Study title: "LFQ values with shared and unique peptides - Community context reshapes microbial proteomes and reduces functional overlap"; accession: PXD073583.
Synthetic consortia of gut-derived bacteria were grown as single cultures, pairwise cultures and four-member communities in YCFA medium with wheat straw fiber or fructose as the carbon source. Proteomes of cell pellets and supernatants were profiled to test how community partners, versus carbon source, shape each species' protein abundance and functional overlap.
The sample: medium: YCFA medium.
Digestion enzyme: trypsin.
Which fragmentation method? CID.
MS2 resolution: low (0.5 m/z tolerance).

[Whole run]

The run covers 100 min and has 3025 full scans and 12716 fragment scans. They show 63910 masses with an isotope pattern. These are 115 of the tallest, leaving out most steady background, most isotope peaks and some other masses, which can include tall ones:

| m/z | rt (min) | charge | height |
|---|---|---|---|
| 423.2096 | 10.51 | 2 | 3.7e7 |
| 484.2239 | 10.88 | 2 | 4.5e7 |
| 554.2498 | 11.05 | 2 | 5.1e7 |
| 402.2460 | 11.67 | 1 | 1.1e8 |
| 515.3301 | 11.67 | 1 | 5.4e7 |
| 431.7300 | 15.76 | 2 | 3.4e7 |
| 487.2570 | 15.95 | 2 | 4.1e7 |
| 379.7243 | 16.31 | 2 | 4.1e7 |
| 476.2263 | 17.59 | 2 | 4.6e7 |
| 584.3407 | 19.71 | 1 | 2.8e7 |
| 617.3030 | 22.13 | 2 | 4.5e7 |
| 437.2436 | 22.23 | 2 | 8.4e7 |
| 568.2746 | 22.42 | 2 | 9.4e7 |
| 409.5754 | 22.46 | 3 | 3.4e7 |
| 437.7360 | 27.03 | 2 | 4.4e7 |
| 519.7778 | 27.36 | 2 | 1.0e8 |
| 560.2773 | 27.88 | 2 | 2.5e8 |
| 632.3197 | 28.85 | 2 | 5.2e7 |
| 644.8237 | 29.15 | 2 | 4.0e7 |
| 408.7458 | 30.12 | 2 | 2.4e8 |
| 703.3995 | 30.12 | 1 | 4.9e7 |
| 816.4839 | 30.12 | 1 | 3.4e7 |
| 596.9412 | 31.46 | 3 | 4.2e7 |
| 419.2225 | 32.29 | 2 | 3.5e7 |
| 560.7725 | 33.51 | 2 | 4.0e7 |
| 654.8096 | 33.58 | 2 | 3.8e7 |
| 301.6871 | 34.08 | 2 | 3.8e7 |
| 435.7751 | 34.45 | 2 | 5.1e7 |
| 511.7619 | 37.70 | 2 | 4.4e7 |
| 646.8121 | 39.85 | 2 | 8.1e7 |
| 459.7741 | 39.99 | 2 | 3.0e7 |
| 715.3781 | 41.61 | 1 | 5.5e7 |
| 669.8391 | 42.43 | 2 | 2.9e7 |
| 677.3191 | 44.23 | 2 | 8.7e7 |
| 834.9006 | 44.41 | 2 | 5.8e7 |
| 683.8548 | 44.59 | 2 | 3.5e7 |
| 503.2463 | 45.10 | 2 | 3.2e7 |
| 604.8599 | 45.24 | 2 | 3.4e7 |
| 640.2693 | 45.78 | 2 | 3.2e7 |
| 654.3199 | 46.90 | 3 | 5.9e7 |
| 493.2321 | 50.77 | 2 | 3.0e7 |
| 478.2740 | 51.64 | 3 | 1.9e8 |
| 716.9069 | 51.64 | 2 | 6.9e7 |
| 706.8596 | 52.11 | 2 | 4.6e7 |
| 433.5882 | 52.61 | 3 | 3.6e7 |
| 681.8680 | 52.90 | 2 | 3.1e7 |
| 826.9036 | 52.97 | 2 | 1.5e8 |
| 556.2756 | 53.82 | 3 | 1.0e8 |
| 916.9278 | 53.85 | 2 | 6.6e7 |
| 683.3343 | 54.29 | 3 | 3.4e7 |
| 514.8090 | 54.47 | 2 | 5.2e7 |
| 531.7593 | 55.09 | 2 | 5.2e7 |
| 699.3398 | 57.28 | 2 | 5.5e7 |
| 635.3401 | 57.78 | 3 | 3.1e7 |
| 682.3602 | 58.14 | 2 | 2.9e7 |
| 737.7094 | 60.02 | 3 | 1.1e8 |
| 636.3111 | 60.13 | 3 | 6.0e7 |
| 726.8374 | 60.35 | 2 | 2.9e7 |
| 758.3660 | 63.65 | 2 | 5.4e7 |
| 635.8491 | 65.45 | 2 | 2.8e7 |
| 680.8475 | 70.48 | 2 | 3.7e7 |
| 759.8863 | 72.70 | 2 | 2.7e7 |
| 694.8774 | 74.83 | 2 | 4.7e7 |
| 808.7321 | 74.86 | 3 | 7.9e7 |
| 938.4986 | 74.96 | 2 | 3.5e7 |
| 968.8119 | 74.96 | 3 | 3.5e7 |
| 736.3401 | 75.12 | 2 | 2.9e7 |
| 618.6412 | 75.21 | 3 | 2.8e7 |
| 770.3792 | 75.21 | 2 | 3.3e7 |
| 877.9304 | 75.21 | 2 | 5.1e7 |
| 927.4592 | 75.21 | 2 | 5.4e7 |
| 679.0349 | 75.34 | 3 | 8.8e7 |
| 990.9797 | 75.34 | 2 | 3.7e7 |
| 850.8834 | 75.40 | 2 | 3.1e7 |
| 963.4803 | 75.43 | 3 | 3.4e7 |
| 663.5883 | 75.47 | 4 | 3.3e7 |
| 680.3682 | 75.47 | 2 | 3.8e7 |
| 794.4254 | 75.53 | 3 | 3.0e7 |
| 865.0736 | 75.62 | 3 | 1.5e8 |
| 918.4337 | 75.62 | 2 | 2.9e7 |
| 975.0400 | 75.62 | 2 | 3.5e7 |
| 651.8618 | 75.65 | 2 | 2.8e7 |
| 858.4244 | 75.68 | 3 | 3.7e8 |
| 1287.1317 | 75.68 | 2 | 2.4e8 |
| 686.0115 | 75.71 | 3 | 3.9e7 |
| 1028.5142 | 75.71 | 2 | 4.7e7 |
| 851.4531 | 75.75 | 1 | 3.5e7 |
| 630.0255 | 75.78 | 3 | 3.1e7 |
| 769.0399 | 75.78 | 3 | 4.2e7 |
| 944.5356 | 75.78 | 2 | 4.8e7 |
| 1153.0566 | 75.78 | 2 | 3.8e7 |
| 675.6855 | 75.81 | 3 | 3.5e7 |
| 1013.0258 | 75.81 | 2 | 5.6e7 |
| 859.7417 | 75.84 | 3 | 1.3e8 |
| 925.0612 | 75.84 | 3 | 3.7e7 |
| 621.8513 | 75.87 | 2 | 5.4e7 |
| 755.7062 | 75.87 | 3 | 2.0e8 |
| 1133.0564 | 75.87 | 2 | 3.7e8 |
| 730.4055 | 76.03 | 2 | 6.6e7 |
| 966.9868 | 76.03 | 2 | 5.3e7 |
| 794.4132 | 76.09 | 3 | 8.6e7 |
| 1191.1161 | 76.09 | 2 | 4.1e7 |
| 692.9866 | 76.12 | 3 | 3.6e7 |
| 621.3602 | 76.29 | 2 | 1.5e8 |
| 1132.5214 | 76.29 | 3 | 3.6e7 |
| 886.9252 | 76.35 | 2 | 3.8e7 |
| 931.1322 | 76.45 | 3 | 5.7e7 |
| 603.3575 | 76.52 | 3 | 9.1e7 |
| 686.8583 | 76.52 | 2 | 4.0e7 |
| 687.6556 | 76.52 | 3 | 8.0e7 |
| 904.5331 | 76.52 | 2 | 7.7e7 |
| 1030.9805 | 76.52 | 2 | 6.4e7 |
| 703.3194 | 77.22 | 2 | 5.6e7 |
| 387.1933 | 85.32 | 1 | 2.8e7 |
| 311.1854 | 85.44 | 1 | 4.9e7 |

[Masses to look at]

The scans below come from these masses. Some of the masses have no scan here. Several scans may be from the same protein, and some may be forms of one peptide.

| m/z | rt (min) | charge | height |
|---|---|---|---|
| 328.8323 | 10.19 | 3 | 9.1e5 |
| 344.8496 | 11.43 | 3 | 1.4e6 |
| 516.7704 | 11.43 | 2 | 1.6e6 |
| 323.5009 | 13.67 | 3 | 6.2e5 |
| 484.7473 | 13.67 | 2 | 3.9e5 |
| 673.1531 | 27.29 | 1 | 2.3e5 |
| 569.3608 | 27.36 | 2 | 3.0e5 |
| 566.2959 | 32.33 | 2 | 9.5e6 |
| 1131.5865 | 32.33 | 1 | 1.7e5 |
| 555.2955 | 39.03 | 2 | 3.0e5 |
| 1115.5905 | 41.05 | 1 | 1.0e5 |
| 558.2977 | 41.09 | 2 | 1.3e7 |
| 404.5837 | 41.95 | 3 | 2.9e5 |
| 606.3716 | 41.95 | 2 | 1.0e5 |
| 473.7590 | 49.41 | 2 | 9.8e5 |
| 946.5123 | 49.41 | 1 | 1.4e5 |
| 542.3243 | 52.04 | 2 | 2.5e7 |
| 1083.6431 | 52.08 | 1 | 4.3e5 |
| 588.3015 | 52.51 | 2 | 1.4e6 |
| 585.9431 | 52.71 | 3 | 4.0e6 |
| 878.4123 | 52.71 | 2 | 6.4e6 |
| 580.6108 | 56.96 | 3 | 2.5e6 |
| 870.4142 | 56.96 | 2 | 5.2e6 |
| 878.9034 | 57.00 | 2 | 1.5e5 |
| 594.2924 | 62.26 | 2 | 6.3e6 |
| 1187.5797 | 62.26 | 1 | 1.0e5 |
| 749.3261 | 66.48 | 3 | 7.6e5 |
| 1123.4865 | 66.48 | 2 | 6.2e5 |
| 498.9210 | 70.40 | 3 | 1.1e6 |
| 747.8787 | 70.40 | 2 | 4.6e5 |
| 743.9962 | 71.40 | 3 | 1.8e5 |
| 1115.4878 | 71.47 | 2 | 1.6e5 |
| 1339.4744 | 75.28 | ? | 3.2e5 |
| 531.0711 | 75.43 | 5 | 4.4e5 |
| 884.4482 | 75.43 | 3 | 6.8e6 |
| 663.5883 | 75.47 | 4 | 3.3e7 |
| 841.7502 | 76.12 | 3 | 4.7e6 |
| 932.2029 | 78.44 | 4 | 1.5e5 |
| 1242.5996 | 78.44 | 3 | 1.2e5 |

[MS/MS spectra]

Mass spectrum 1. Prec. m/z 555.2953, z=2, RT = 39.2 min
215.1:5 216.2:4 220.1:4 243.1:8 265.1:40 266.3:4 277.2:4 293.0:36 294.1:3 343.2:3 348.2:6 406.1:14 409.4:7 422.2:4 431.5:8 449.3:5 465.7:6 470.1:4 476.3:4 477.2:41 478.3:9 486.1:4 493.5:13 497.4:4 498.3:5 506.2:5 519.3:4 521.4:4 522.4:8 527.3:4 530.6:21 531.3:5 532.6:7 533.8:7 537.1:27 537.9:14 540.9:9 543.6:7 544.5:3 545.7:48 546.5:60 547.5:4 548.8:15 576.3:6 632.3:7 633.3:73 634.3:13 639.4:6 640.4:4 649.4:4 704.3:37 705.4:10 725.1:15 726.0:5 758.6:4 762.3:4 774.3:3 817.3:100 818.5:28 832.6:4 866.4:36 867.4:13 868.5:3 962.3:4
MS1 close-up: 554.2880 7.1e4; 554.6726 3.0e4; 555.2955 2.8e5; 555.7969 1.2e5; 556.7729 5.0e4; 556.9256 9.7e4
Suggested sequence: unidentified

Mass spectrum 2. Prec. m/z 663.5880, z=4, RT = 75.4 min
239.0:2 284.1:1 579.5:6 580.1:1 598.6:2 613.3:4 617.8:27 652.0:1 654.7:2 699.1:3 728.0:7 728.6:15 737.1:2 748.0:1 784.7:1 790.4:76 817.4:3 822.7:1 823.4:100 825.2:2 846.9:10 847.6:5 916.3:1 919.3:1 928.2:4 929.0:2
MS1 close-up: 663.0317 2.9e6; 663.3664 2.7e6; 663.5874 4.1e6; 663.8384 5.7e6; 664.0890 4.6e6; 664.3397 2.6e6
Suggested sequence: IAVWSDEDLKDLAPFDAIDDFKK
Posterior probability: 0.90
Source protein: Pyruvate:ferredoxin oxidoreductase (SAMN02745229_01393, A0A1M5XY24, Butyrivibrio fibrisolvens)
Peak assignments: 598.6 is y10(2+); 617.8 is y16(3+); 699.1 is y18(3+); 728.0 is y19(3+); 790.4 is y20(3+); 823.4 is y21(3+); 846.9 is y22(3+)

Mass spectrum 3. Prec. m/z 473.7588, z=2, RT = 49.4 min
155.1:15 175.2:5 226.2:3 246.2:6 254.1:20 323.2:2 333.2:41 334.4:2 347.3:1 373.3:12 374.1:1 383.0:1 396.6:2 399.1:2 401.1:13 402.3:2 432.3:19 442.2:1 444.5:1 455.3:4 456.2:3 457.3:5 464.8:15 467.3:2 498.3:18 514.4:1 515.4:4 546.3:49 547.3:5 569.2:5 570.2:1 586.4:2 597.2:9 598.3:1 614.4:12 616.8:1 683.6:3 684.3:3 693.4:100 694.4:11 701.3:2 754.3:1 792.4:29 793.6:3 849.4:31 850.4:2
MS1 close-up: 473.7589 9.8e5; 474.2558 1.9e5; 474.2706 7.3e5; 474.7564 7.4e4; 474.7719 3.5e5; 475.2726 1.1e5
Suggested sequence: PGVFNVSAR
Posterior probability: 0.99
Source protein: Pyruvate:ferredoxin oxidoreductase (SAMN02745229_01393, A0A1M5XY24, Butyrivibrio fibrisolvens)
Peak assignments: 155.1 is b2; 175.2 is y1; 226.2 is a3; 246.2 is y2; 254.1 is b3; 333.2 is y3; 373.3 is a4; 401.1 is b4; 402.3 is b4+i; 432.3 is y4; 464.8 is precursor-18(2+); 498.3 is b5-17; 515.4 is b5; 546.3 is y5; 547.3 is y5+i; 586.4 is a6; 614.4 is b6; 684.3 is b7-17; 693.4 is y6; 694.4 is y6+i; 701.3 is b7; 792.4 is y7; 793.6 is y7+i; 849.4 is y8; 850.4 is y8+i

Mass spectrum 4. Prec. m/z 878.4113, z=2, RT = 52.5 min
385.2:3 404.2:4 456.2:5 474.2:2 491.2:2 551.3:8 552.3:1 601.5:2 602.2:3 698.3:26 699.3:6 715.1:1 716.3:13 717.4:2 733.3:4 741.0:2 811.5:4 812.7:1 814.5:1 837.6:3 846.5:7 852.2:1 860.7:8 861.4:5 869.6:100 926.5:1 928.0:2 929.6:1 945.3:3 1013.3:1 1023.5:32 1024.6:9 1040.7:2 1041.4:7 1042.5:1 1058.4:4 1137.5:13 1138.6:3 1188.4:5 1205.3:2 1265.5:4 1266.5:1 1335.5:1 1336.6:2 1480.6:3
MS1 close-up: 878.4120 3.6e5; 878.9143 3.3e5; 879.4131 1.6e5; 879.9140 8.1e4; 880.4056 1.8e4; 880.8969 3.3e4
Suggested sequence: QM[+15.9949]GSAQNPDIFFQTR
Posterior probability: 0.99
Source protein: Pyruvate:ferredoxin oxidoreductase (SAMN02745229_01393, A0A1M5XY24, Butyrivibrio fibrisolvens)
Peak assignments: 404.2 is y3; 474.2 is b5-17; 551.3 is y4; 552.3 is y4+i; 602.2 is b6-17; 698.3 is y5; 699.3 is y5+i; 716.3 is b7-17; 717.4 is b7-17+i; 733.3 is b7; 811.5 is y6; 812.7 is y6+i; 869.6 is precursor-18(2+); 945.3 is b9; 1023.5 is y8; 1024.6 is y8+i; 1041.4 is b10-17; 1042.5 is b10-17+i; 1058.4 is b10; 1137.5 is y9; 1138.6 is y9+i; 1188.4 is b11-17; 1265.5 is y10; 1266.5 is y10+i; 1335.5 is b12-17; 1336.6 is y11; 1480.6 is b13

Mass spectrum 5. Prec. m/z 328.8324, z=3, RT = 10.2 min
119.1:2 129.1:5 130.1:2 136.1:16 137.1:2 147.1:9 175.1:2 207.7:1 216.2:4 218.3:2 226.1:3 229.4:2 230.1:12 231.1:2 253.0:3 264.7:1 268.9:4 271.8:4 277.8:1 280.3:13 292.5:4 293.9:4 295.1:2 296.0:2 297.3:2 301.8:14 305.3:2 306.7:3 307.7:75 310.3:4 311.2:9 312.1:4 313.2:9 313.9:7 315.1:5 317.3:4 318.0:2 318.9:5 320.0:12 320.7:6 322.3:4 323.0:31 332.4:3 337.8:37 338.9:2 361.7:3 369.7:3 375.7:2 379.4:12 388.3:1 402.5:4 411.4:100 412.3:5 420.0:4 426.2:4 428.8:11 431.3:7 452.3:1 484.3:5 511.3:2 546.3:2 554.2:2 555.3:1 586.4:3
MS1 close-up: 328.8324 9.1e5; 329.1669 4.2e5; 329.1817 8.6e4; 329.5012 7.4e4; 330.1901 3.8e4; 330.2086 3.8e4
Suggested sequence: YM[+15.9949]DKVNAK
Posterior probability: 0.99
Source protein: Pyruvate:ferredoxin oxidoreductase (SAMN02745229_01393, A0A1M5XY24, Butyrivibrio fibrisolvens)
Peak assignments: 136.1 is Imm-Y; 147.1 is y1; 216.2 is y4(2+); 218.3 is y2; 280.3 is y5(2+); 311.2 is b2; 323.0 is precursor-18(3+); 337.8 is y6(2+); 411.4 is y7(2+); 426.2 is b3; 431.3 is y4

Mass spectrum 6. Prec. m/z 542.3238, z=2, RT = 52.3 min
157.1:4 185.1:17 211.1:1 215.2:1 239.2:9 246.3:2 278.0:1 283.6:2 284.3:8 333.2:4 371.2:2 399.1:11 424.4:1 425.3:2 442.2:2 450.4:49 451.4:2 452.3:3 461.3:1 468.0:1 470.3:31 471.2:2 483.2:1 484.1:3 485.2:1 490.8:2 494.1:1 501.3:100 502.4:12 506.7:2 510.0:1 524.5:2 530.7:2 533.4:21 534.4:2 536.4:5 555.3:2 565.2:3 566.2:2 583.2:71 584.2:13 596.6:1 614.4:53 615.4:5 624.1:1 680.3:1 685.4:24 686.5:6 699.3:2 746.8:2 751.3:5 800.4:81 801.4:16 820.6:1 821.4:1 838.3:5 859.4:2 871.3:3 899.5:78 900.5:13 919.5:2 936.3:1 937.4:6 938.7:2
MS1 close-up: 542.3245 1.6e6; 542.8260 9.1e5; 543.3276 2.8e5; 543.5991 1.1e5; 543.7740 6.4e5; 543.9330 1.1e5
Suggested sequence: ALVDALPASVK
Posterior probability: 0.99
Source protein: Pyruvate:ferredoxin oxidoreductase (SAMN02745229_01393, A0A1M5XY24, Butyrivibrio fibrisolvens)
Peak assignments: 157.1 is a2; 185.1 is b2; 284.3 is b3; 333.2 is y3; 371.2 is a4; 399.1 is b4; 442.2 is a5; 450.4 is y9(2+); 452.3 is b5-18; 470.3 is b5; 471.2 is b5+i; 484.1 is y5-17; 485.2 is y5-17+i; 501.3 is y5; 502.4 is y5+i; 533.4 is precursor-18(2+); 555.3 is a6; 565.2 is b6-18; 583.2 is b6; 584.2 is b6+i; 614.4 is y6; 615.4 is y6+i; 685.4 is y7; 686.5 is y7+i; 751.3 is b8; 800.4 is y8; 801.4 is y8+i; 838.3 is b9; 899.5 is y9; 900.5 is y9+i; 937.4 is b10

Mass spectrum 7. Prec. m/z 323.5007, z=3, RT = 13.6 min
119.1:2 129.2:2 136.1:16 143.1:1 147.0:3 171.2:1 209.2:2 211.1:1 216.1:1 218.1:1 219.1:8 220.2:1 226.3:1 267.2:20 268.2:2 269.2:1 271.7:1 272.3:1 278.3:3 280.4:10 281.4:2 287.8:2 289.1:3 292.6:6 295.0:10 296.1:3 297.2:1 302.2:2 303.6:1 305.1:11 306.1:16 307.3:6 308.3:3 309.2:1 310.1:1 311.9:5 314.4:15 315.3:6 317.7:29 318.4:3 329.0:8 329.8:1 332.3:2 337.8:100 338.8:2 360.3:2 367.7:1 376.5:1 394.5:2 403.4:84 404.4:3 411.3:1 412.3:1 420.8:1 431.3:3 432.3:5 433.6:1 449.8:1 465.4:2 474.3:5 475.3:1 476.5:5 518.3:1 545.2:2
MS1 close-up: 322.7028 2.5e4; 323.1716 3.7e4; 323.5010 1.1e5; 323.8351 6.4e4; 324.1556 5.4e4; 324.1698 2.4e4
Against scan 5, the neutral mass is about 16.00 Da lighter. Shared peaks include that scan's y1, y4, y5(2+) and y6(2+). Moved by the same mass, divided by the ion's charge: scan 5's b2 to 295.0, y7(2+) to 403.4.
Suggested sequence: YMDKVNAK
Posterior probability: 0.99
Source protein: Pyruvate:ferredoxin oxidoreductase (SAMN02745229_01393, A0A1M5XY24, Butyrivibrio fibrisolvens)
Peak assignments: 136.1 is Imm-Y; 147.0 is y1; 267.2 is a2; 280.4 is y5(2+); 295.0 is b2; 317.7 is precursor-18(3+); 332.3 is y3; 337.8 is y6(2+); 403.4 is y7(2+); 431.3 is y4

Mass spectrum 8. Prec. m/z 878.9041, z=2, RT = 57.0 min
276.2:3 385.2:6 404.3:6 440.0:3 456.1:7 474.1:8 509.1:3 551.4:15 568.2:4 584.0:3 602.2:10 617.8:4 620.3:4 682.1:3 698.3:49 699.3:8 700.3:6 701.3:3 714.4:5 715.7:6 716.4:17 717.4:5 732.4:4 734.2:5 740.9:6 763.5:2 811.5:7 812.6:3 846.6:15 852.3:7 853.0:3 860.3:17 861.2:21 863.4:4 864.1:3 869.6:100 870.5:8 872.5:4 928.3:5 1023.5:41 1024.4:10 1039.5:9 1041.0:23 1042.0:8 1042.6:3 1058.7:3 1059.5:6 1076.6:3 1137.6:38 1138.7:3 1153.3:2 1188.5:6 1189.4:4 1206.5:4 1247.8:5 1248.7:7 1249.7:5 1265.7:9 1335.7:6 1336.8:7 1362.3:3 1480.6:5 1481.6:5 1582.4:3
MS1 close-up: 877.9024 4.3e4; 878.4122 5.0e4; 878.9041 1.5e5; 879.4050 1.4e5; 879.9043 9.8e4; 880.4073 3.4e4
Relative to scan 4, this peptide measures about 0.99 Da heavier. The peaks in common include scan 4's y3, y4, y5, y6, y8, y9, y10 and y11.
Suggested sequence: Q[+0.9840]M[+15.9949]GSAQNPDIFFQTR
Posterior probability: 0.99
Source protein: Pyruvate:ferredoxin oxidoreductase (SAMN02745229_01393, A0A1M5XY24, Butyrivibrio fibrisolvens)
Peak assignments: 276.2 is y2; 404.3 is y3; 474.1 is b5-18; 551.4 is y4; 602.2 is b6-18; 620.3 is b6; 698.3 is y5; 699.3 is y5+i; 716.4 is b7-18; 734.2 is b7; 740.9 is y13(2+); 811.5 is y6; 812.6 is y6+i; 869.6 is precursor-18(2+); 1023.5 is y8; 1024.4 is y8+i; 1059.5 is b10; 1137.6 is y9; 1138.7 is y9+i; 1188.5 is b11-18; 1189.4 is b11-18+i; 1206.5 is b11; 1248.7 is y10-17; 1249.7 is y10-17+i; 1265.7 is y10; 1335.7 is b12-18; 1336.8 is y11; 1481.6 is b13

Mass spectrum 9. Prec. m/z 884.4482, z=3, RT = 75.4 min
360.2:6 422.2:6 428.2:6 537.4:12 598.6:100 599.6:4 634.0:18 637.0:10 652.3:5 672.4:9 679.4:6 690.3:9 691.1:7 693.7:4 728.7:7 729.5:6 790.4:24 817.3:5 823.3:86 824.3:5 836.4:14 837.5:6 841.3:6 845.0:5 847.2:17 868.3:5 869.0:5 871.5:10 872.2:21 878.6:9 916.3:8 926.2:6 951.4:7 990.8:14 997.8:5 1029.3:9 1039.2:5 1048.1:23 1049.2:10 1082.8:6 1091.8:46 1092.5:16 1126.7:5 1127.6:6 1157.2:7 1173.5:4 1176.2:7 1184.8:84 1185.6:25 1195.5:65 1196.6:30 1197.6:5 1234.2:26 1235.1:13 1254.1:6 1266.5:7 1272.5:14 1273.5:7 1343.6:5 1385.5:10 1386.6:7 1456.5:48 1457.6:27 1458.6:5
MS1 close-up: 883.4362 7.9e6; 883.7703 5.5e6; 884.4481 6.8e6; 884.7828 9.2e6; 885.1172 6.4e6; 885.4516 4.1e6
The same neutral mass as scan 2, at another charge and at about the same time. Recurring here: scan 2's y10(2+), y20(3+) and y21(3+).
Suggested sequence: IAVWSDEDLKDLAPFDAIDDFKK
Posterior probability: 0.99
Source protein: Pyruvate:ferredoxin oxidoreductase (SAMN02745229_01393, A0A1M5XY24, Butyrivibrio fibrisolvens)
Peak assignments: 422.2 is y3; 537.4 is y4; 598.6 is y10(2+); 634.0 is y11(2+); 637.0 is b11(2+); 652.3 is y5; 672.4 is b6; 690.3 is y12(2+); 728.7 is b13(2+); 790.4 is y20(3+); 823.3 is y21(3+); 836.4 is y7; 837.5 is y7+i; 868.3 is y15(2+); 878.6 is precursor-18(3+); 916.3 is b8; 951.4 is y8; 990.8 is y17(2+); 1029.3 is b9; 1048.1 is y18(2+); 1091.8 is y19(2+); 1184.8 is y20(2+); 1195.5 is y10; 1196.6 is y10+i; 1234.2 is y21(2+); 1266.5 is y11; 1272.5 is b11; 1273.5 is b11+i; 1385.5 is b12; 1386.6 is b12+i; 1456.5 is b13; 1457.6 is b13+i

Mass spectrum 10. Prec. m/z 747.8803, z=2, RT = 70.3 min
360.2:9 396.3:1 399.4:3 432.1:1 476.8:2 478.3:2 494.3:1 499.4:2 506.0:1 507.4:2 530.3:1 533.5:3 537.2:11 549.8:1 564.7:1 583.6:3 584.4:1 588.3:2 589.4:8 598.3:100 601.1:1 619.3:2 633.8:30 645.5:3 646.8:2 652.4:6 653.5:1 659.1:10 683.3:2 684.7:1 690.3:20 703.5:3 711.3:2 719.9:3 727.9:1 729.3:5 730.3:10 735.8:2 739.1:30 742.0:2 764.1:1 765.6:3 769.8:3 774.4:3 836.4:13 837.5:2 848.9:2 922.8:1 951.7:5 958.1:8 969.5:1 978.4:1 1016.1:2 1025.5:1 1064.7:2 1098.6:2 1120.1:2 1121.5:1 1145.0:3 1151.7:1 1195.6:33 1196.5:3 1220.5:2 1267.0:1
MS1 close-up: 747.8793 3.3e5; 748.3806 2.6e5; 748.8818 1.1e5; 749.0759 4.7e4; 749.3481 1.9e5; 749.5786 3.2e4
Compared with scan 9, the neutral mass is about 1156.58 Da lighter. The peaks in common include scan 9's y4, y5, y7, y10, y10(2+), y11(2+) and y12(2+).
Suggested sequence: DLAPFDAIDDFKK
Posterior probability: 0.99
Source protein: Pyruvate:ferredoxin oxidoreductase (SAMN02745229_01393, A0A1M5XY24, Butyrivibrio fibrisolvens)
Peak assignments: 537.2 is y4; 598.3 is y10(2+); 633.8 is y11(2+); 652.4 is y5; 653.5 is y5+i; 659.1 is b6; 690.3 is y12(2+); 730.3 is b7; 739.1 is precursor-18(2+); 836.4 is y7; 837.5 is y7+i; 1195.6 is y10; 1196.5 is y10+i; 1220.5 is b11

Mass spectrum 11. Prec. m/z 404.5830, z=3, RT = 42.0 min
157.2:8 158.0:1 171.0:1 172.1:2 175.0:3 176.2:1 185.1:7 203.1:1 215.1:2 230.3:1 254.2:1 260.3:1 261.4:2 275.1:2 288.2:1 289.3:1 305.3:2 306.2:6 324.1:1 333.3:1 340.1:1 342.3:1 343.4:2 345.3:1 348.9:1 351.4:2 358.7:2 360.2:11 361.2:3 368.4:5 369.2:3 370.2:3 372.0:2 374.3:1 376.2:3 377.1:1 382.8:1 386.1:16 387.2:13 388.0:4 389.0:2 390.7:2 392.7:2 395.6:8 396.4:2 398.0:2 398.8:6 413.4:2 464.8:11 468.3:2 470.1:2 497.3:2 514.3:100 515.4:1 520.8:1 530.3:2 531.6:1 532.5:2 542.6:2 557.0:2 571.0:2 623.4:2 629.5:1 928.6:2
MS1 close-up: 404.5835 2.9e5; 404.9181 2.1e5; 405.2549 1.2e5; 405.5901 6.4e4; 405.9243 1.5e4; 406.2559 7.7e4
Relative to scan 6, this peptide measures about 128.09 Da heavier. Recurring here: that scan's b2. Shifted by that mass, divided by the ion's charge: that scan's y8 to 928.6 (y9 here), y9(2+) to 514.3 (y10(2+) here).
Suggested sequence: ALVDALPASVKK
Posterior probability: 0.99
Source protein: Pyruvate:ferredoxin oxidoreductase (SAMN02745229_01393, A0A1M5XY24, Butyrivibrio fibrisolvens)
Peak assignments: 157.2 is a2; 185.1 is b2; 306.2 is y6-18(2+); 343.4 is y10(3+); 372.0 is y7(2+); 376.2 is b8(2+); 464.8 is y9(2+); 514.3 is y10(2+); 928.6 is y9

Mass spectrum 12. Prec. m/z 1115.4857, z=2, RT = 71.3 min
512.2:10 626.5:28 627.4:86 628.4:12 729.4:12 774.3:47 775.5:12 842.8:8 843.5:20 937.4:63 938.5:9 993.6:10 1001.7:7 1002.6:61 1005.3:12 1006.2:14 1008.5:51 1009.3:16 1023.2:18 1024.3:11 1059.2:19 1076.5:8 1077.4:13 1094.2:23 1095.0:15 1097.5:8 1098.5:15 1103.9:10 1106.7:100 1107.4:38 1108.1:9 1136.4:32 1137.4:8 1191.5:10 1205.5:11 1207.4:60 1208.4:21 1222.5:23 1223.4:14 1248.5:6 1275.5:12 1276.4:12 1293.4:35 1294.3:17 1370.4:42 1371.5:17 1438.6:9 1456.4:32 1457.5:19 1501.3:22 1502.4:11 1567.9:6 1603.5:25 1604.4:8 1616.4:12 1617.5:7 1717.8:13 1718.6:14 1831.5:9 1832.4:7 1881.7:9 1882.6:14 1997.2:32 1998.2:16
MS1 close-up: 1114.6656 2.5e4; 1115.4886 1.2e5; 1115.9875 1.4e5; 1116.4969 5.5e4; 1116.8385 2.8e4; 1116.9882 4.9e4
Suggested sequence: IIGDNTDMYAQAYFDYDSK
Posterior probability: 0.99
Source protein: Pyruvate:ferredoxin oxidoreductase (SAMN02745229_01393, A0A1M5XY24, Butyrivibrio fibrisolvens)
Peak assignments: 512.2 is y4; 627.4 is y5; 628.4 is y5+i; 729.4 is b7; 774.3 is y6; 937.4 is y7; 938.5 is y7+i; 1002.6 is y17(2+); 1005.3 is b9-18; 1006.2 is b9-17; 1008.5 is y8; 1009.3 is y8+i; 1023.2 is b9; 1024.3 is b9+i; 1076.5 is b10-18; 1077.4 is b10-17; 1094.2 is b10; 1106.7 is precursor-18(2+); 1107.4 is precursor-17(2+); 1136.4 is y9; 1137.4 is y9+i; 1205.5 is b11-17; 1207.4 is y10; 1208.4 is y10+i; 1222.5 is b11; 1223.4 is b11+i; 1275.5 is b12-18; 1293.4 is b12; 1294.3 is b12+i; 1370.4 is y11; 1371.5 is y11+i; 1438.6 is b13-18; 1456.4 is b13; 1457.5 is b13+i; 1501.3 is y12; 1502.4 is y12+i; 1603.5 is b14; 1604.4 is b14+i; 1616.4 is y13; 1617.5 is y13+i; 1831.5 is y15; 1832.4 is y15+i; 1881.7 is b16

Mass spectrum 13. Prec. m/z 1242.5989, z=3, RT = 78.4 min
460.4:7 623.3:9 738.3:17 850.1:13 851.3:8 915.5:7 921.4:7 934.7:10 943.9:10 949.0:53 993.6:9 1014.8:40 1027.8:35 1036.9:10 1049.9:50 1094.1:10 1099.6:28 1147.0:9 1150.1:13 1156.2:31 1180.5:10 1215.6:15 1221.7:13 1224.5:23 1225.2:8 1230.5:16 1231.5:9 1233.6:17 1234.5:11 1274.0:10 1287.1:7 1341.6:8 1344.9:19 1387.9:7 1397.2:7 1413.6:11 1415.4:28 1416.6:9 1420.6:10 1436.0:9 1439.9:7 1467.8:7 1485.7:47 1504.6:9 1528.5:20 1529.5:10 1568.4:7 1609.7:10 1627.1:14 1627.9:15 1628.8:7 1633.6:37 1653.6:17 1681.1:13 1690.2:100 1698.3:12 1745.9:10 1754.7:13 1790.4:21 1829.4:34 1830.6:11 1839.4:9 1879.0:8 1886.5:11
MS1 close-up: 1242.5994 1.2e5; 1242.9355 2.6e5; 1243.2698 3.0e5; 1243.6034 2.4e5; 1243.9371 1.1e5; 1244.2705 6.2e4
Suggested sequence: LFNYYGAADAETVIVAMGSVNDTIEETIDYLEAK
Posterior probability: 0.90
Source protein: Pyruvate:ferredoxin oxidoreductase (SAMN02745229_01393, A0A1M5XY24, Butyrivibrio fibrisolvens)
Peak assignments: 623.3 is y5; 738.3 is y6; 915.5 is b17(2+); 943.9 is b18(2+); 949.0 is y17(2+); 1014.8 is y18(2+); 1027.8 is b20-18(2+); 1036.9 is b20(2+); 1049.9 is y19(2+); 1094.1 is b21(2+); 1099.6 is y20(2+); 1147.0 is y21-18(2+); 1156.2 is y21(2+); 1387.9 is b26(2+); 1413.6 is y26(2+); 1415.4 is b13; 1439.9 is y27-18(2+); 1485.7 is b28-18(2+); 1528.5 is b14; 1529.5 is b14+i; 1609.7 is b15-18; 1633.6 is b30(2+); 1653.6 is y14; 1681.1 is b31-18(2+); 1690.2 is b31(2+); 1745.9 is b32-18(2+); 1754.7 is b32(2+); 1790.4 is b33(2+); 1829.4 is b17; 1830.6 is b17+i; 1886.5 is b18

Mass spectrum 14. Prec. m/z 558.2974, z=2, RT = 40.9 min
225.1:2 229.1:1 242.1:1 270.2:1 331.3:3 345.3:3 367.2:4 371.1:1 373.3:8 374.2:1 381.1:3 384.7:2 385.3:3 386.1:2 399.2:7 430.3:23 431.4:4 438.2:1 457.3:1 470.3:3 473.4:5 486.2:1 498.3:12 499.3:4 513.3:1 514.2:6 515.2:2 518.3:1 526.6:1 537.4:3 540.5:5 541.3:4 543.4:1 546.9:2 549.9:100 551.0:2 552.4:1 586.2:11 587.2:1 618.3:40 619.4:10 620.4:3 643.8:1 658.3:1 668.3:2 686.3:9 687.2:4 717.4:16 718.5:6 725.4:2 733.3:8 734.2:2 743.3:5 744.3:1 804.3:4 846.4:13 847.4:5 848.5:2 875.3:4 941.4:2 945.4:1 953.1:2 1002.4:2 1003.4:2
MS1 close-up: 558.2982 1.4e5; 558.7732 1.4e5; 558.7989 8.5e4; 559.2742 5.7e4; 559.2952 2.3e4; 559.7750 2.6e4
Suggested sequence: IGVEVGMGPTR
Posterior probability: 0.99
Source protein: Pyruvate:ferredoxin oxidoreductase (SAMN02745229_01393, A0A1M5XY24, Butyrivibrio fibrisolvens)
Peak assignments: 373.3 is y3; 374.2 is y3+i; 381.1 is b4-18; 399.2 is b4; 430.3 is y4; 431.4 is y4+i; 470.3 is a5; 473.4 is y9(2+); 498.3 is b5; 499.3 is b5+i; 537.4 is b6-18; 618.3 is y6; 619.4 is y6+i; 668.3 is b7-18; 686.3 is b7; 687.2 is b7+i; 717.4 is y7; 718.5 is y7+i; 743.3 is b8; 744.3 is b8+i; 846.4 is y8; 847.4 is y8+i

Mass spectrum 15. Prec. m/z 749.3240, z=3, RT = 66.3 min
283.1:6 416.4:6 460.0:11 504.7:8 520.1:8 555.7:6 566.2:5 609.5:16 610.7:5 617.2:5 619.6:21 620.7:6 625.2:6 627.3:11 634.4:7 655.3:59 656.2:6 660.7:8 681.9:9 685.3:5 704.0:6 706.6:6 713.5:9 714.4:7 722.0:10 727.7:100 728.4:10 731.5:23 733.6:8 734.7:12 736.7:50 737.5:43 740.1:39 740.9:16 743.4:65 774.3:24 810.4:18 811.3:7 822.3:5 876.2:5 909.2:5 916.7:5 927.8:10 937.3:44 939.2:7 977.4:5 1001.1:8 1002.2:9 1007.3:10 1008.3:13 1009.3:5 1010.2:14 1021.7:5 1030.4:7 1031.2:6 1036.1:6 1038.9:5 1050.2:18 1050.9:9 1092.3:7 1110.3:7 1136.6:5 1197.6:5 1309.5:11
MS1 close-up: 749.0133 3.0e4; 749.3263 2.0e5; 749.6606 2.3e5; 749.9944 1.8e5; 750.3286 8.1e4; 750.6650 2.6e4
Relative to scan 12, the neutral mass is about 15.99 Da heavier. Shared peaks include that scan's y5, y6, y7 and y8. Moved by the same mass, divided by the ion's charge: that scan's b10 to 1110.3, b12 to 1309.5, y17(2+) to 1010.2.
Suggested sequence: IIGDNTDM[+15.9949]YAQAYFDYDSK
Posterior probability: 0.90
Source protein: Pyruvate:ferredoxin oxidoreductase (SAMN02745229_01393, A0A1M5XY24, Butyrivibrio fibrisolvens)
Peak assignments: 504.7 is y8(2+); 520.1 is b9(2+); 555.7 is b10(2+); 619.6 is b11(2+); 627.3 is y5; 655.3 is b12(2+); 727.7 is b13-18(2+); 736.7 is b13(2+); 743.4 is precursor-18(3+); 774.3 is y6; 810.4 is b14(2+); 876.2 is b8; 937.3 is y7; 1007.3 is b17(2+); 1008.3 is y8; 1009.3 is y8+i; 1010.2 is y17(2+); 1050.2 is b18(2+); 1110.3 is b10; 1309.5 is b12

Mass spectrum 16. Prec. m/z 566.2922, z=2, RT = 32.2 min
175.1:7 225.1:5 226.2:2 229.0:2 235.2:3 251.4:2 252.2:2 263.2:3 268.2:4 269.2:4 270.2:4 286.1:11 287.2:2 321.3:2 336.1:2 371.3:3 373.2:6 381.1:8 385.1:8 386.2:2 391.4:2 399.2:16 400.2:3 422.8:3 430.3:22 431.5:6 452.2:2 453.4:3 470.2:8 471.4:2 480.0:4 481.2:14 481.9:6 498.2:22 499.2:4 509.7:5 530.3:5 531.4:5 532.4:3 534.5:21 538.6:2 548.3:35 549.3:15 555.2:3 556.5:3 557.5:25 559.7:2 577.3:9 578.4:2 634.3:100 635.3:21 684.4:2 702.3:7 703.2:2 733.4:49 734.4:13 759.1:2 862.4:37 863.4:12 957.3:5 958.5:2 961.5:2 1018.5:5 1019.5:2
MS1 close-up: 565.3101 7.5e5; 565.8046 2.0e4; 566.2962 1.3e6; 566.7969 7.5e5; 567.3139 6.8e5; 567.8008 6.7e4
Against scan 14, the neutral mass is about 15.99 Da heavier. Shared peaks include that scan's b4, b5, y3 and y4. Shifted by that mass, divided by the ion's charge: scan 14's b7 to 702.3, y6 to 634.3, y7 to 733.4, y8 to 862.4, y9(2+) to 481.2.
Suggested sequence: IGVEVGM[+15.9949]GPTR
Posterior probability: 0.90
Source protein: Pyruvate:ferredoxin oxidoreductase (SAMN02745229_01393, A0A1M5XY24, Butyrivibrio fibrisolvens)
Peak assignments: 175.1 is y1; 252.2 is b3-18; 270.2 is b3; 373.2 is y3; 381.1 is b4-18; 399.2 is b4; 400.2 is b4+i; 430.3 is y4; 431.5 is y4+i; 481.2 is y9(2+); 498.2 is b5; 499.2 is b5+i; 555.2 is b6; 557.5 is precursor-18(2+); 577.3 is y5; 578.4 is y5+i; 634.3 is y6; 635.3 is y6+i; 684.4 is b7-18; 702.3 is b7; 703.2 is b7+i; 733.4 is y7; 734.4 is y7+i; 862.4 is y8; 863.4 is y8+i; 957.3 is b10; 958.5 is b10+i; 961.5 is y9; 1018.5 is y10; 1019.5 is y10+i

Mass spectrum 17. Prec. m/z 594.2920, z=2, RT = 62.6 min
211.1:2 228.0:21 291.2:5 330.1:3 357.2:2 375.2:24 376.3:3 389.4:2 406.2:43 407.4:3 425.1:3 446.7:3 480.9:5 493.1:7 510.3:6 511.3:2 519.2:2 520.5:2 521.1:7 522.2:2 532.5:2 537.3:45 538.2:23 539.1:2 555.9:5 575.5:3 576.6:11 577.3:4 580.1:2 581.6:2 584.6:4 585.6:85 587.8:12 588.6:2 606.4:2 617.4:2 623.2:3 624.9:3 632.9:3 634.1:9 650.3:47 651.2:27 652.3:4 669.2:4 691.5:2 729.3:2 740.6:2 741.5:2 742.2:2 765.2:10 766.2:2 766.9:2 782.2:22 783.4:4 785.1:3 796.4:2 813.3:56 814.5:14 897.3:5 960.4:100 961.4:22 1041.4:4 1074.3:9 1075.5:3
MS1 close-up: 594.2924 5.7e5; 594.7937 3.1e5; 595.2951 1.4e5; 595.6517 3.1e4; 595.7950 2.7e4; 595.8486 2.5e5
Suggested sequence: INFYIMN[+0.9840]GSK
Posterior probability: 0.99
Source protein: Pyruvate:ferredoxin oxidoreductase (SAMN02745229_01393, A0A1M5XY24, Butyrivibrio fibrisolvens)
Peak assignments: 228.0 is b2; 291.2 is y3; 375.2 is b3; 376.3 is b3+i; 406.2 is y4; 480.9 is y8(2+); 510.3 is a4; 519.2 is y5-18; 521.1 is b4-17; 522.2 is b4-17+i; 537.3 is y5; 585.6 is precursor-18(2+); 634.1 is b5-17; 650.3 is y6; 765.2 is b6-17; 766.2 is b6-17+i; 782.2 is b6; 783.4 is b6+i; 813.3 is y7; 814.5 is y7+i; 897.3 is b7; 960.4 is y8; 961.4 is y8+i; 1041.4 is b9; 1074.3 is y9; 1075.5 is y9+i

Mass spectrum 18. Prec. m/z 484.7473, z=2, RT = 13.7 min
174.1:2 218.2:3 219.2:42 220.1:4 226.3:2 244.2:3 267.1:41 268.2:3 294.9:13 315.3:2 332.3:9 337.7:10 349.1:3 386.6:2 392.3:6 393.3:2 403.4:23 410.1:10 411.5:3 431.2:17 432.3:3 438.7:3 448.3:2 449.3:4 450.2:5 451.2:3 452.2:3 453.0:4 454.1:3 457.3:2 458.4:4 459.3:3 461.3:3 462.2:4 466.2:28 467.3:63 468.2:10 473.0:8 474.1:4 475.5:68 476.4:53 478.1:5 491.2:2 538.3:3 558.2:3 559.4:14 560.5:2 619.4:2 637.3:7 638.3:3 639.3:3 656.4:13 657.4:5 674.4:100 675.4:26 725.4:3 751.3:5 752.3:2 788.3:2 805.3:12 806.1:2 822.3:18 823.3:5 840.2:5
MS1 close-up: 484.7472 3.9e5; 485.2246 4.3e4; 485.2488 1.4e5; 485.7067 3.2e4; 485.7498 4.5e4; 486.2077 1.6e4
Same neutral mass as scan 7, in a different charge state and at about the same time. Recurring here: scan 7's y3, y4, y6(2+) and y7(2+).
Suggested sequence: YMDKVNAK
Posterior probability: 0.99
Source protein: Pyruvate:ferredoxin oxidoreductase (SAMN02745229_01393, A0A1M5XY24, Butyrivibrio fibrisolvens)
Peak assignments: 218.2 is y2; 267.1 is a2; 315.3 is y3-17; 332.3 is y3; 337.7 is y6(2+); 403.4 is y7(2+); 410.1 is b3; 431.2 is y4; 432.3 is y4+i; 475.5 is precursor-18(2+); 538.3 is b4; 559.4 is y5; 560.5 is y5+i; 637.3 is b5; 638.3 is b5+i; 656.4 is y6-18; 674.4 is y6; 675.4 is y6+i; 751.3 is b6; 752.3 is b6+i; 805.3 is b7-17 or y7; 822.3 is b7; 823.3 is b7+i

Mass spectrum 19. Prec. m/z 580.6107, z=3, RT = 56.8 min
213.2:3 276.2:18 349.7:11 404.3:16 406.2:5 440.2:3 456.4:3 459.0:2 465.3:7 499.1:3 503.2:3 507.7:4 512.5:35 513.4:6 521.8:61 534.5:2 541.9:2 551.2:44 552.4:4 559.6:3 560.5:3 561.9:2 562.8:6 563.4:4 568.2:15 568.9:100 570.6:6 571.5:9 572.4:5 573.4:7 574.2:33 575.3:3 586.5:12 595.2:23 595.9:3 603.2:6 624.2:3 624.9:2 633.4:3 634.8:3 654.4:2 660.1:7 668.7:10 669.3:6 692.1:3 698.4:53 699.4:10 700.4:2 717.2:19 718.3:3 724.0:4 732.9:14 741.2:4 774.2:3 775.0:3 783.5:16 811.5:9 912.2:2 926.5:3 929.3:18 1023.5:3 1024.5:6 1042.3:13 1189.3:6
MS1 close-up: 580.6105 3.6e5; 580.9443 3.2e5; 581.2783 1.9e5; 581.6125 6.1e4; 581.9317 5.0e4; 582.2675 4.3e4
Against scan 4, this peptide measures about 16.00 Da lighter. Recurring here: scan 4's y3, y4, y5, y6 and y8. Shifted by that mass: that scan's b7 to 717.2, b9 to 929.3, b10 to 1042.3.
Suggested sequence: QMGSAQNPDIFFQTR
Posterior probability: 0.99
Source protein: Pyruvate:ferredoxin oxidoreductase (SAMN02745229_01393, A0A1M5XY24, Butyrivibrio fibrisolvens)
Peak assignments: 276.2 is y2; 349.7 is y5(2+); 404.3 is y3; 406.2 is y6(2+); 465.3 is b9(2+); 512.5 is y8(2+); 521.8 is b10(2+); 551.2 is y4; 552.4 is y4+i; 568.9 is y9(2+); 586.5 is b11-18(2+); 595.2 is b11(2+); 603.2 is b6; 633.4 is y10(2+); 668.7 is b12(2+) or y11(2+); 698.4 is y5; 699.4 is y5+i; 717.2 is b7; 718.3 is b7+i; 732.9 is b13(2+); 783.5 is b14(2+); 811.5 is y6; 926.5 is y7; 929.3 is b9; 1023.5 is y8; 1024.5 is b10-18; 1042.3 is b10

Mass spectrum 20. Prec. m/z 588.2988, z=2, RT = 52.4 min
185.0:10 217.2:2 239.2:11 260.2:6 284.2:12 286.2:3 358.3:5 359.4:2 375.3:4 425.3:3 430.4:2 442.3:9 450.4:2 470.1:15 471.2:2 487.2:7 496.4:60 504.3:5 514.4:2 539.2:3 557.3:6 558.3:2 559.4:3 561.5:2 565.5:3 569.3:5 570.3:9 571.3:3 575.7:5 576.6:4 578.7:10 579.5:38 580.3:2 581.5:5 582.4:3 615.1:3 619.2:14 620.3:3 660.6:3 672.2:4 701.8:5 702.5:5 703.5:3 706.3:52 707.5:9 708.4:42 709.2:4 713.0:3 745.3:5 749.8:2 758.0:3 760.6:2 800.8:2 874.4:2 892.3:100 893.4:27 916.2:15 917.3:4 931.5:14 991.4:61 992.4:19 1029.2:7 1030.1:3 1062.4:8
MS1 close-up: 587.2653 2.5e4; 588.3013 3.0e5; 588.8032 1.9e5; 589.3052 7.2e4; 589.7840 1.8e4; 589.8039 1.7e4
Suggested sequence: IAVWSDEDLK
Posterior probability: 0.99
Source protein: Pyruvate:ferredoxin oxidoreductase (SAMN02745229_01393, A0A1M5XY24, Butyrivibrio fibrisolvens)
Peak assignments: 185.0 is b2; 260.2 is y2; 284.2 is b3; 375.3 is y3; 442.3 is a4; 470.1 is b4; 471.2 is b4+i; 496.4 is y8(2+); 504.3 is y4; 539.2 is b5-18; 557.3 is b5; 558.3 is b5+i; 579.5 is precursor-18(2+); 619.2 is y5; 620.3 is y5+i; 672.2 is b6; 706.3 is y6; 707.5 is y6+i; 892.3 is y7; 893.4 is y7+i; 991.4 is y8; 992.4 is y8+i; 1062.4 is y9

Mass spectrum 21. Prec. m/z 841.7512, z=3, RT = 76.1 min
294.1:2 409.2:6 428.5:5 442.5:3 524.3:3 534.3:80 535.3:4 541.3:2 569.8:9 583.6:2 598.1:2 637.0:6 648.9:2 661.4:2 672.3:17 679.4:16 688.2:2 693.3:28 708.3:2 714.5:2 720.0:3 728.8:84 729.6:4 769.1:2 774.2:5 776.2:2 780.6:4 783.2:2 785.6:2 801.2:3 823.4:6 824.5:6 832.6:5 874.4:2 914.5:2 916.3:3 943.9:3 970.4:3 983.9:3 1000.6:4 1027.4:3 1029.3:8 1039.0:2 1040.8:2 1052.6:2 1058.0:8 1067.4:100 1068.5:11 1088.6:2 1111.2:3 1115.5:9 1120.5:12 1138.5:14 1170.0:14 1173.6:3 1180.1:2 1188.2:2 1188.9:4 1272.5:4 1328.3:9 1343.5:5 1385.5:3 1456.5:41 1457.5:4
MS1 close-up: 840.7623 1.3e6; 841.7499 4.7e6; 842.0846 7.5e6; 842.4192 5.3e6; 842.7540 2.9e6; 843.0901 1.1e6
Compared with scan 9, the neutral mass is about 128.09 Da lighter. Recurring here: scan 9's b6, b8, b9, b11, b12, b13 and b13(2+). Shifted by that mass: scan 9's y3 to 294.1 (y2 here), y4 to 409.2 (y3 here), y5 to 524.3 (y4 here), y7 to 708.3 (y6 here), y8 to 823.4 (y7 here).
Suggested sequence: IAVWSDEDLKDLAPFDAIDDFK
Posterior probability: 0.99
Source protein: Pyruvate:ferredoxin oxidoreductase (SAMN02745229_01393, A0A1M5XY24, Butyrivibrio fibrisolvens)
Peak assignments: 294.1 is y2; 409.2 is y3; 524.3 is y4; 534.3 is y9(2+); 569.8 is y10(2+); 672.3 is b6; 679.4 is y18-18(3+); 693.3 is b12(2+); 708.3 is y6; 728.8 is b13(2+); 801.2 is b7; 823.4 is y7; 916.3 is b8; 943.9 is b17(2+); 970.4 is y8; 983.9 is y17(2+); 1000.6 is b18(2+); 1027.4 is y18(2+); 1029.3 is b9; 1058.0 is b19(2+); 1067.4 is y9; 1068.5 is y9+i; 1115.5 is b20(2+); 1120.5 is y19(2+) or y10-18; 1138.5 is y10; 1170.0 is y20(2+); 1272.5 is b11; 1385.5 is b12; 1456.5 is b13; 1457.5 is b13+i

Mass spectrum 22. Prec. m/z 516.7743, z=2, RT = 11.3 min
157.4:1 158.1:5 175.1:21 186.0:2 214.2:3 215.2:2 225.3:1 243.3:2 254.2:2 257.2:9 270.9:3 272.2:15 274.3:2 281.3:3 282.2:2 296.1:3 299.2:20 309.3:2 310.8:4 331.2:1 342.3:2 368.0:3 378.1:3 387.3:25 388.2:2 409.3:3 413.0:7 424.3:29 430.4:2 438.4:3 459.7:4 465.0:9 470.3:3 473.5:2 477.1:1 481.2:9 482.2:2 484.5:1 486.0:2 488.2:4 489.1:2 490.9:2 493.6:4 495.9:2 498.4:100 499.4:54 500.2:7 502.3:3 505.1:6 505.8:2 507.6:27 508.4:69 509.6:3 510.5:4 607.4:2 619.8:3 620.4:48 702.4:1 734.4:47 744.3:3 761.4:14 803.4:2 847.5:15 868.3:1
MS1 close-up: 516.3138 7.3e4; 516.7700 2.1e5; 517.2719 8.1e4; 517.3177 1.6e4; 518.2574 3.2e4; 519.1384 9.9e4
Suggested sequence: NALNPNHPR
Posterior probability: 0.90
Source protein: Pyruvate:ferredoxin oxidoreductase (SAMN02745229_01393, A0A1M5XY24, Butyrivibrio fibrisolvens)
Peak assignments: 175.1 is y1; 186.0 is b2; 254.2 is y2-18; 272.2 is y2; 281.3 is b3-18; 299.2 is b3; 310.8 is y5(2+); 409.3 is y3; 424.3 is y7(2+); 507.6 is precursor-18(2+); 607.4 is b6-17; 620.4 is y5; 734.4 is y6; 744.3 is b7-17; 761.4 is b7; 847.5 is y7

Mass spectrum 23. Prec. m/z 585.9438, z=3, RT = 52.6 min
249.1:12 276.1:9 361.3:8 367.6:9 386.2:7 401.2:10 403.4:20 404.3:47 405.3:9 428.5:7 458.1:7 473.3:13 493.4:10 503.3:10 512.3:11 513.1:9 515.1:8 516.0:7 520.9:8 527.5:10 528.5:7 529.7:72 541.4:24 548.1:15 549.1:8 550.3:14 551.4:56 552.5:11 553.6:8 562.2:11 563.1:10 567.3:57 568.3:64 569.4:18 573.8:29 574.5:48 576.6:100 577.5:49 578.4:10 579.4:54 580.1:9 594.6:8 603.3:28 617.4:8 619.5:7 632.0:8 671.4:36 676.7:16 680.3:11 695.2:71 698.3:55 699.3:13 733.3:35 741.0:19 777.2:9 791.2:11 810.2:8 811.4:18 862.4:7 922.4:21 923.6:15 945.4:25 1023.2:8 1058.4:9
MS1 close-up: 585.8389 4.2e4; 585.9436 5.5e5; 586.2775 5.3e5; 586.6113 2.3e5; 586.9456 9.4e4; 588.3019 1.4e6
The same neutral mass as scan 4, in a different charge state and at about the same time. The peaks in common include that scan's b7, b9, b10, y3, y4, y5 and y6.
Suggested sequence: QM[+15.9949]GSAQNPDIFFQTR
Posterior probability: 0.99
Source protein: Pyruvate:ferredoxin oxidoreductase (SAMN02745229_01393, A0A1M5XY24, Butyrivibrio fibrisolvens)
Peak assignments: 276.1 is y2 or b2; 386.2 is y3-18; 404.3 is y3; 405.3 is y3+i; 473.3 is b9(2+); 512.3 is y8(2+); 520.9 is b10-18(2+); 529.7 is b10(2+); 551.4 is y4; 552.5 is y4+i; 580.1 is precursor-18(3+); 603.3 is b11(2+); 619.5 is b6; 680.3 is y5-18; 698.3 is y5; 699.3 is y5+i; 733.3 is b7; 741.0 is b13(2+) or y13(2+); 811.4 is y6; 945.4 is b9; 1058.4 is b10

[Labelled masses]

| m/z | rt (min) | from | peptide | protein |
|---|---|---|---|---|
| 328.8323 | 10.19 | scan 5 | YM[+15.9949]DKVNAK | Pyruvate:ferredoxin oxidoreductase (A0A1M5XY24) |
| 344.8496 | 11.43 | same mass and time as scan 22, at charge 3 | NALNPNHPR | Pyruvate:ferredoxin oxidoreductase (A0A1M5XY24) |
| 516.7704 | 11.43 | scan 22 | NALNPNHPR | Pyruvate:ferredoxin oxidoreductase (A0A1M5XY24) |
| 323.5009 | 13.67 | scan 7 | YMDKVNAK | Pyruvate:ferredoxin oxidoreductase (A0A1M5XY24) |
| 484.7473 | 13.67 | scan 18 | YMDKVNAK | Pyruvate:ferredoxin oxidoreductase (A0A1M5XY24) |
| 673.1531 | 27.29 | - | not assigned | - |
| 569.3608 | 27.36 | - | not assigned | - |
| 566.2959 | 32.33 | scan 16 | IGVEVGM[+15.9949]GPTR | Pyruvate:ferredoxin oxidoreductase (A0A1M5XY24) |
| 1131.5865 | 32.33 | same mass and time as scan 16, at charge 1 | IGVEVGM[+15.9949]GPTR | Pyruvate:ferredoxin oxidoreductase (A0A1M5XY24) |
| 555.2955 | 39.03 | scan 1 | not assigned | - |
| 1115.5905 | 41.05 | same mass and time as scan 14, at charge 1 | IGVEVGMGPTR | Pyruvate:ferredoxin oxidoreductase (A0A1M5XY24) |
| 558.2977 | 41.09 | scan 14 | IGVEVGMGPTR | Pyruvate:ferredoxin oxidoreductase (A0A1M5XY24) |
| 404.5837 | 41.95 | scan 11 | ALVDALPASVKK | Pyruvate:ferredoxin oxidoreductase (A0A1M5XY24) |
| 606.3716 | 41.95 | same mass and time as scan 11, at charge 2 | ALVDALPASVKK | Pyruvate:ferredoxin oxidoreductase (A0A1M5XY24) |
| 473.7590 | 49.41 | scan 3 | PGVFNVSAR | Pyruvate:ferredoxin oxidoreductase (A0A1M5XY24) |
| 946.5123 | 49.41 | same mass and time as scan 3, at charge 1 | PGVFNVSAR | Pyruvate:ferredoxin oxidoreductase (A0A1M5XY24) |
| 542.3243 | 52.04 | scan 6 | ALVDALPASVK | Pyruvate:ferredoxin oxidoreductase (A0A1M5XY24) |
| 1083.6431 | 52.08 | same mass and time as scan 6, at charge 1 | ALVDALPASVK | Pyruvate:ferredoxin oxidoreductase (A0A1M5XY24) |
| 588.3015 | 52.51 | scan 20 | IAVWSDEDLK | Pyruvate:ferredoxin oxidoreductase (A0A1M5XY24) |
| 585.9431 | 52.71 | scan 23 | QM[+15.9949]GSAQNPDIFFQTR | Pyruvate:ferredoxin oxidoreductase (A0A1M5XY24) |
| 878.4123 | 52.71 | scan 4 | QM[+15.9949]GSAQNPDIFFQTR | Pyruvate:ferredoxin oxidoreductase (A0A1M5XY24) |
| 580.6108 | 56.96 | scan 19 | QMGSAQNPDIFFQTR | Pyruvate:ferredoxin oxidoreductase (A0A1M5XY24) |
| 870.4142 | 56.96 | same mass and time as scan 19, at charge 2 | QMGSAQNPDIFFQTR | Pyruvate:ferredoxin oxidoreductase (A0A1M5XY24) |
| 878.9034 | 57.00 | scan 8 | Q[+0.9840]M[+15.9949]GSAQNPDIFFQTR | Pyruvate:ferredoxin oxidoreductase (A0A1M5XY24) |
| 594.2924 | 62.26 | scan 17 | INFYIMN[+0.9840]GSK | Pyruvate:ferredoxin oxidoreductase (A0A1M5XY24) |
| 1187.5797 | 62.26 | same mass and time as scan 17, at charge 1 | INFYIMN[+0.9840]GSK | Pyruvate:ferredoxin oxidoreductase (A0A1M5XY24) |
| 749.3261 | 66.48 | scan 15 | IIGDNTDM[+15.9949]YAQAYFDYDSK | Pyruvate:ferredoxin oxidoreductase (A0A1M5XY24) |
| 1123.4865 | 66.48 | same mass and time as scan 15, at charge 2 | IIGDNTDM[+15.9949]YAQAYFDYDSK | Pyruvate:ferredoxin oxidoreductase (A0A1M5XY24) |
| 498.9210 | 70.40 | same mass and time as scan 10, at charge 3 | DLAPFDAIDDFKK | Pyruvate:ferredoxin oxidoreductase (A0A1M5XY24) |
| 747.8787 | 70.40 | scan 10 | DLAPFDAIDDFKK | Pyruvate:ferredoxin oxidoreductase (A0A1M5XY24) |
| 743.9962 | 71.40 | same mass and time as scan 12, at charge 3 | IIGDNTDMYAQAYFDYDSK | Pyruvate:ferredoxin oxidoreductase (A0A1M5XY24) |
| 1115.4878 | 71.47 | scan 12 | IIGDNTDMYAQAYFDYDSK | Pyruvate:ferredoxin oxidoreductase (A0A1M5XY24) |
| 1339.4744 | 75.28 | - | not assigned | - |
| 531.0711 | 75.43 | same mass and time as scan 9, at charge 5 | IAVWSDEDLKDLAPFDAIDDFKK | Pyruvate:ferredoxin oxidoreductase (A0A1M5XY24) |
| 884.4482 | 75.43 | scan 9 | IAVWSDEDLKDLAPFDAIDDFKK | Pyruvate:ferredoxin oxidoreductase (A0A1M5XY24) |
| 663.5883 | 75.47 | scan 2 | IAVWSDEDLKDLAPFDAIDDFKK | Pyruvate:ferredoxin oxidoreductase (A0A1M5XY24) |
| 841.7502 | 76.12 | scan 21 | IAVWSDEDLKDLAPFDAIDDFK | Pyruvate:ferredoxin oxidoreductase (A0A1M5XY24) |
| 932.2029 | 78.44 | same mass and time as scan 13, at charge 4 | LFNYYGAADAETVIVAMGSVNDTIEETIDYLEAK | Pyruvate:ferredoxin oxidoreductase (A0A1M5XY24) |
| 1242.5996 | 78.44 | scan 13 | LFNYYGAADAETVIVAMGSVNDTIEETIDYLEAK | Pyruvate:ferredoxin oxidoreductase (A0A1M5XY24) |

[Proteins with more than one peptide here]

- Scans 2, 3, 4, 5, 6, 7, 8, 9, 10, 11, 12, 13, 14, 15, 16, 17, 18, 19, 20, 21, 22 and 23: 14 peptides of Pyruvate:ferredoxin oxidoreductase (SAMN02745229_01393, A0A1M5XY24, Butyrivibrio fibrisolvens). These scans cover residues 106-114, 183-229, 246-253, 260-293, 312-323, 436-454 and 534-554 of its 1177 residues.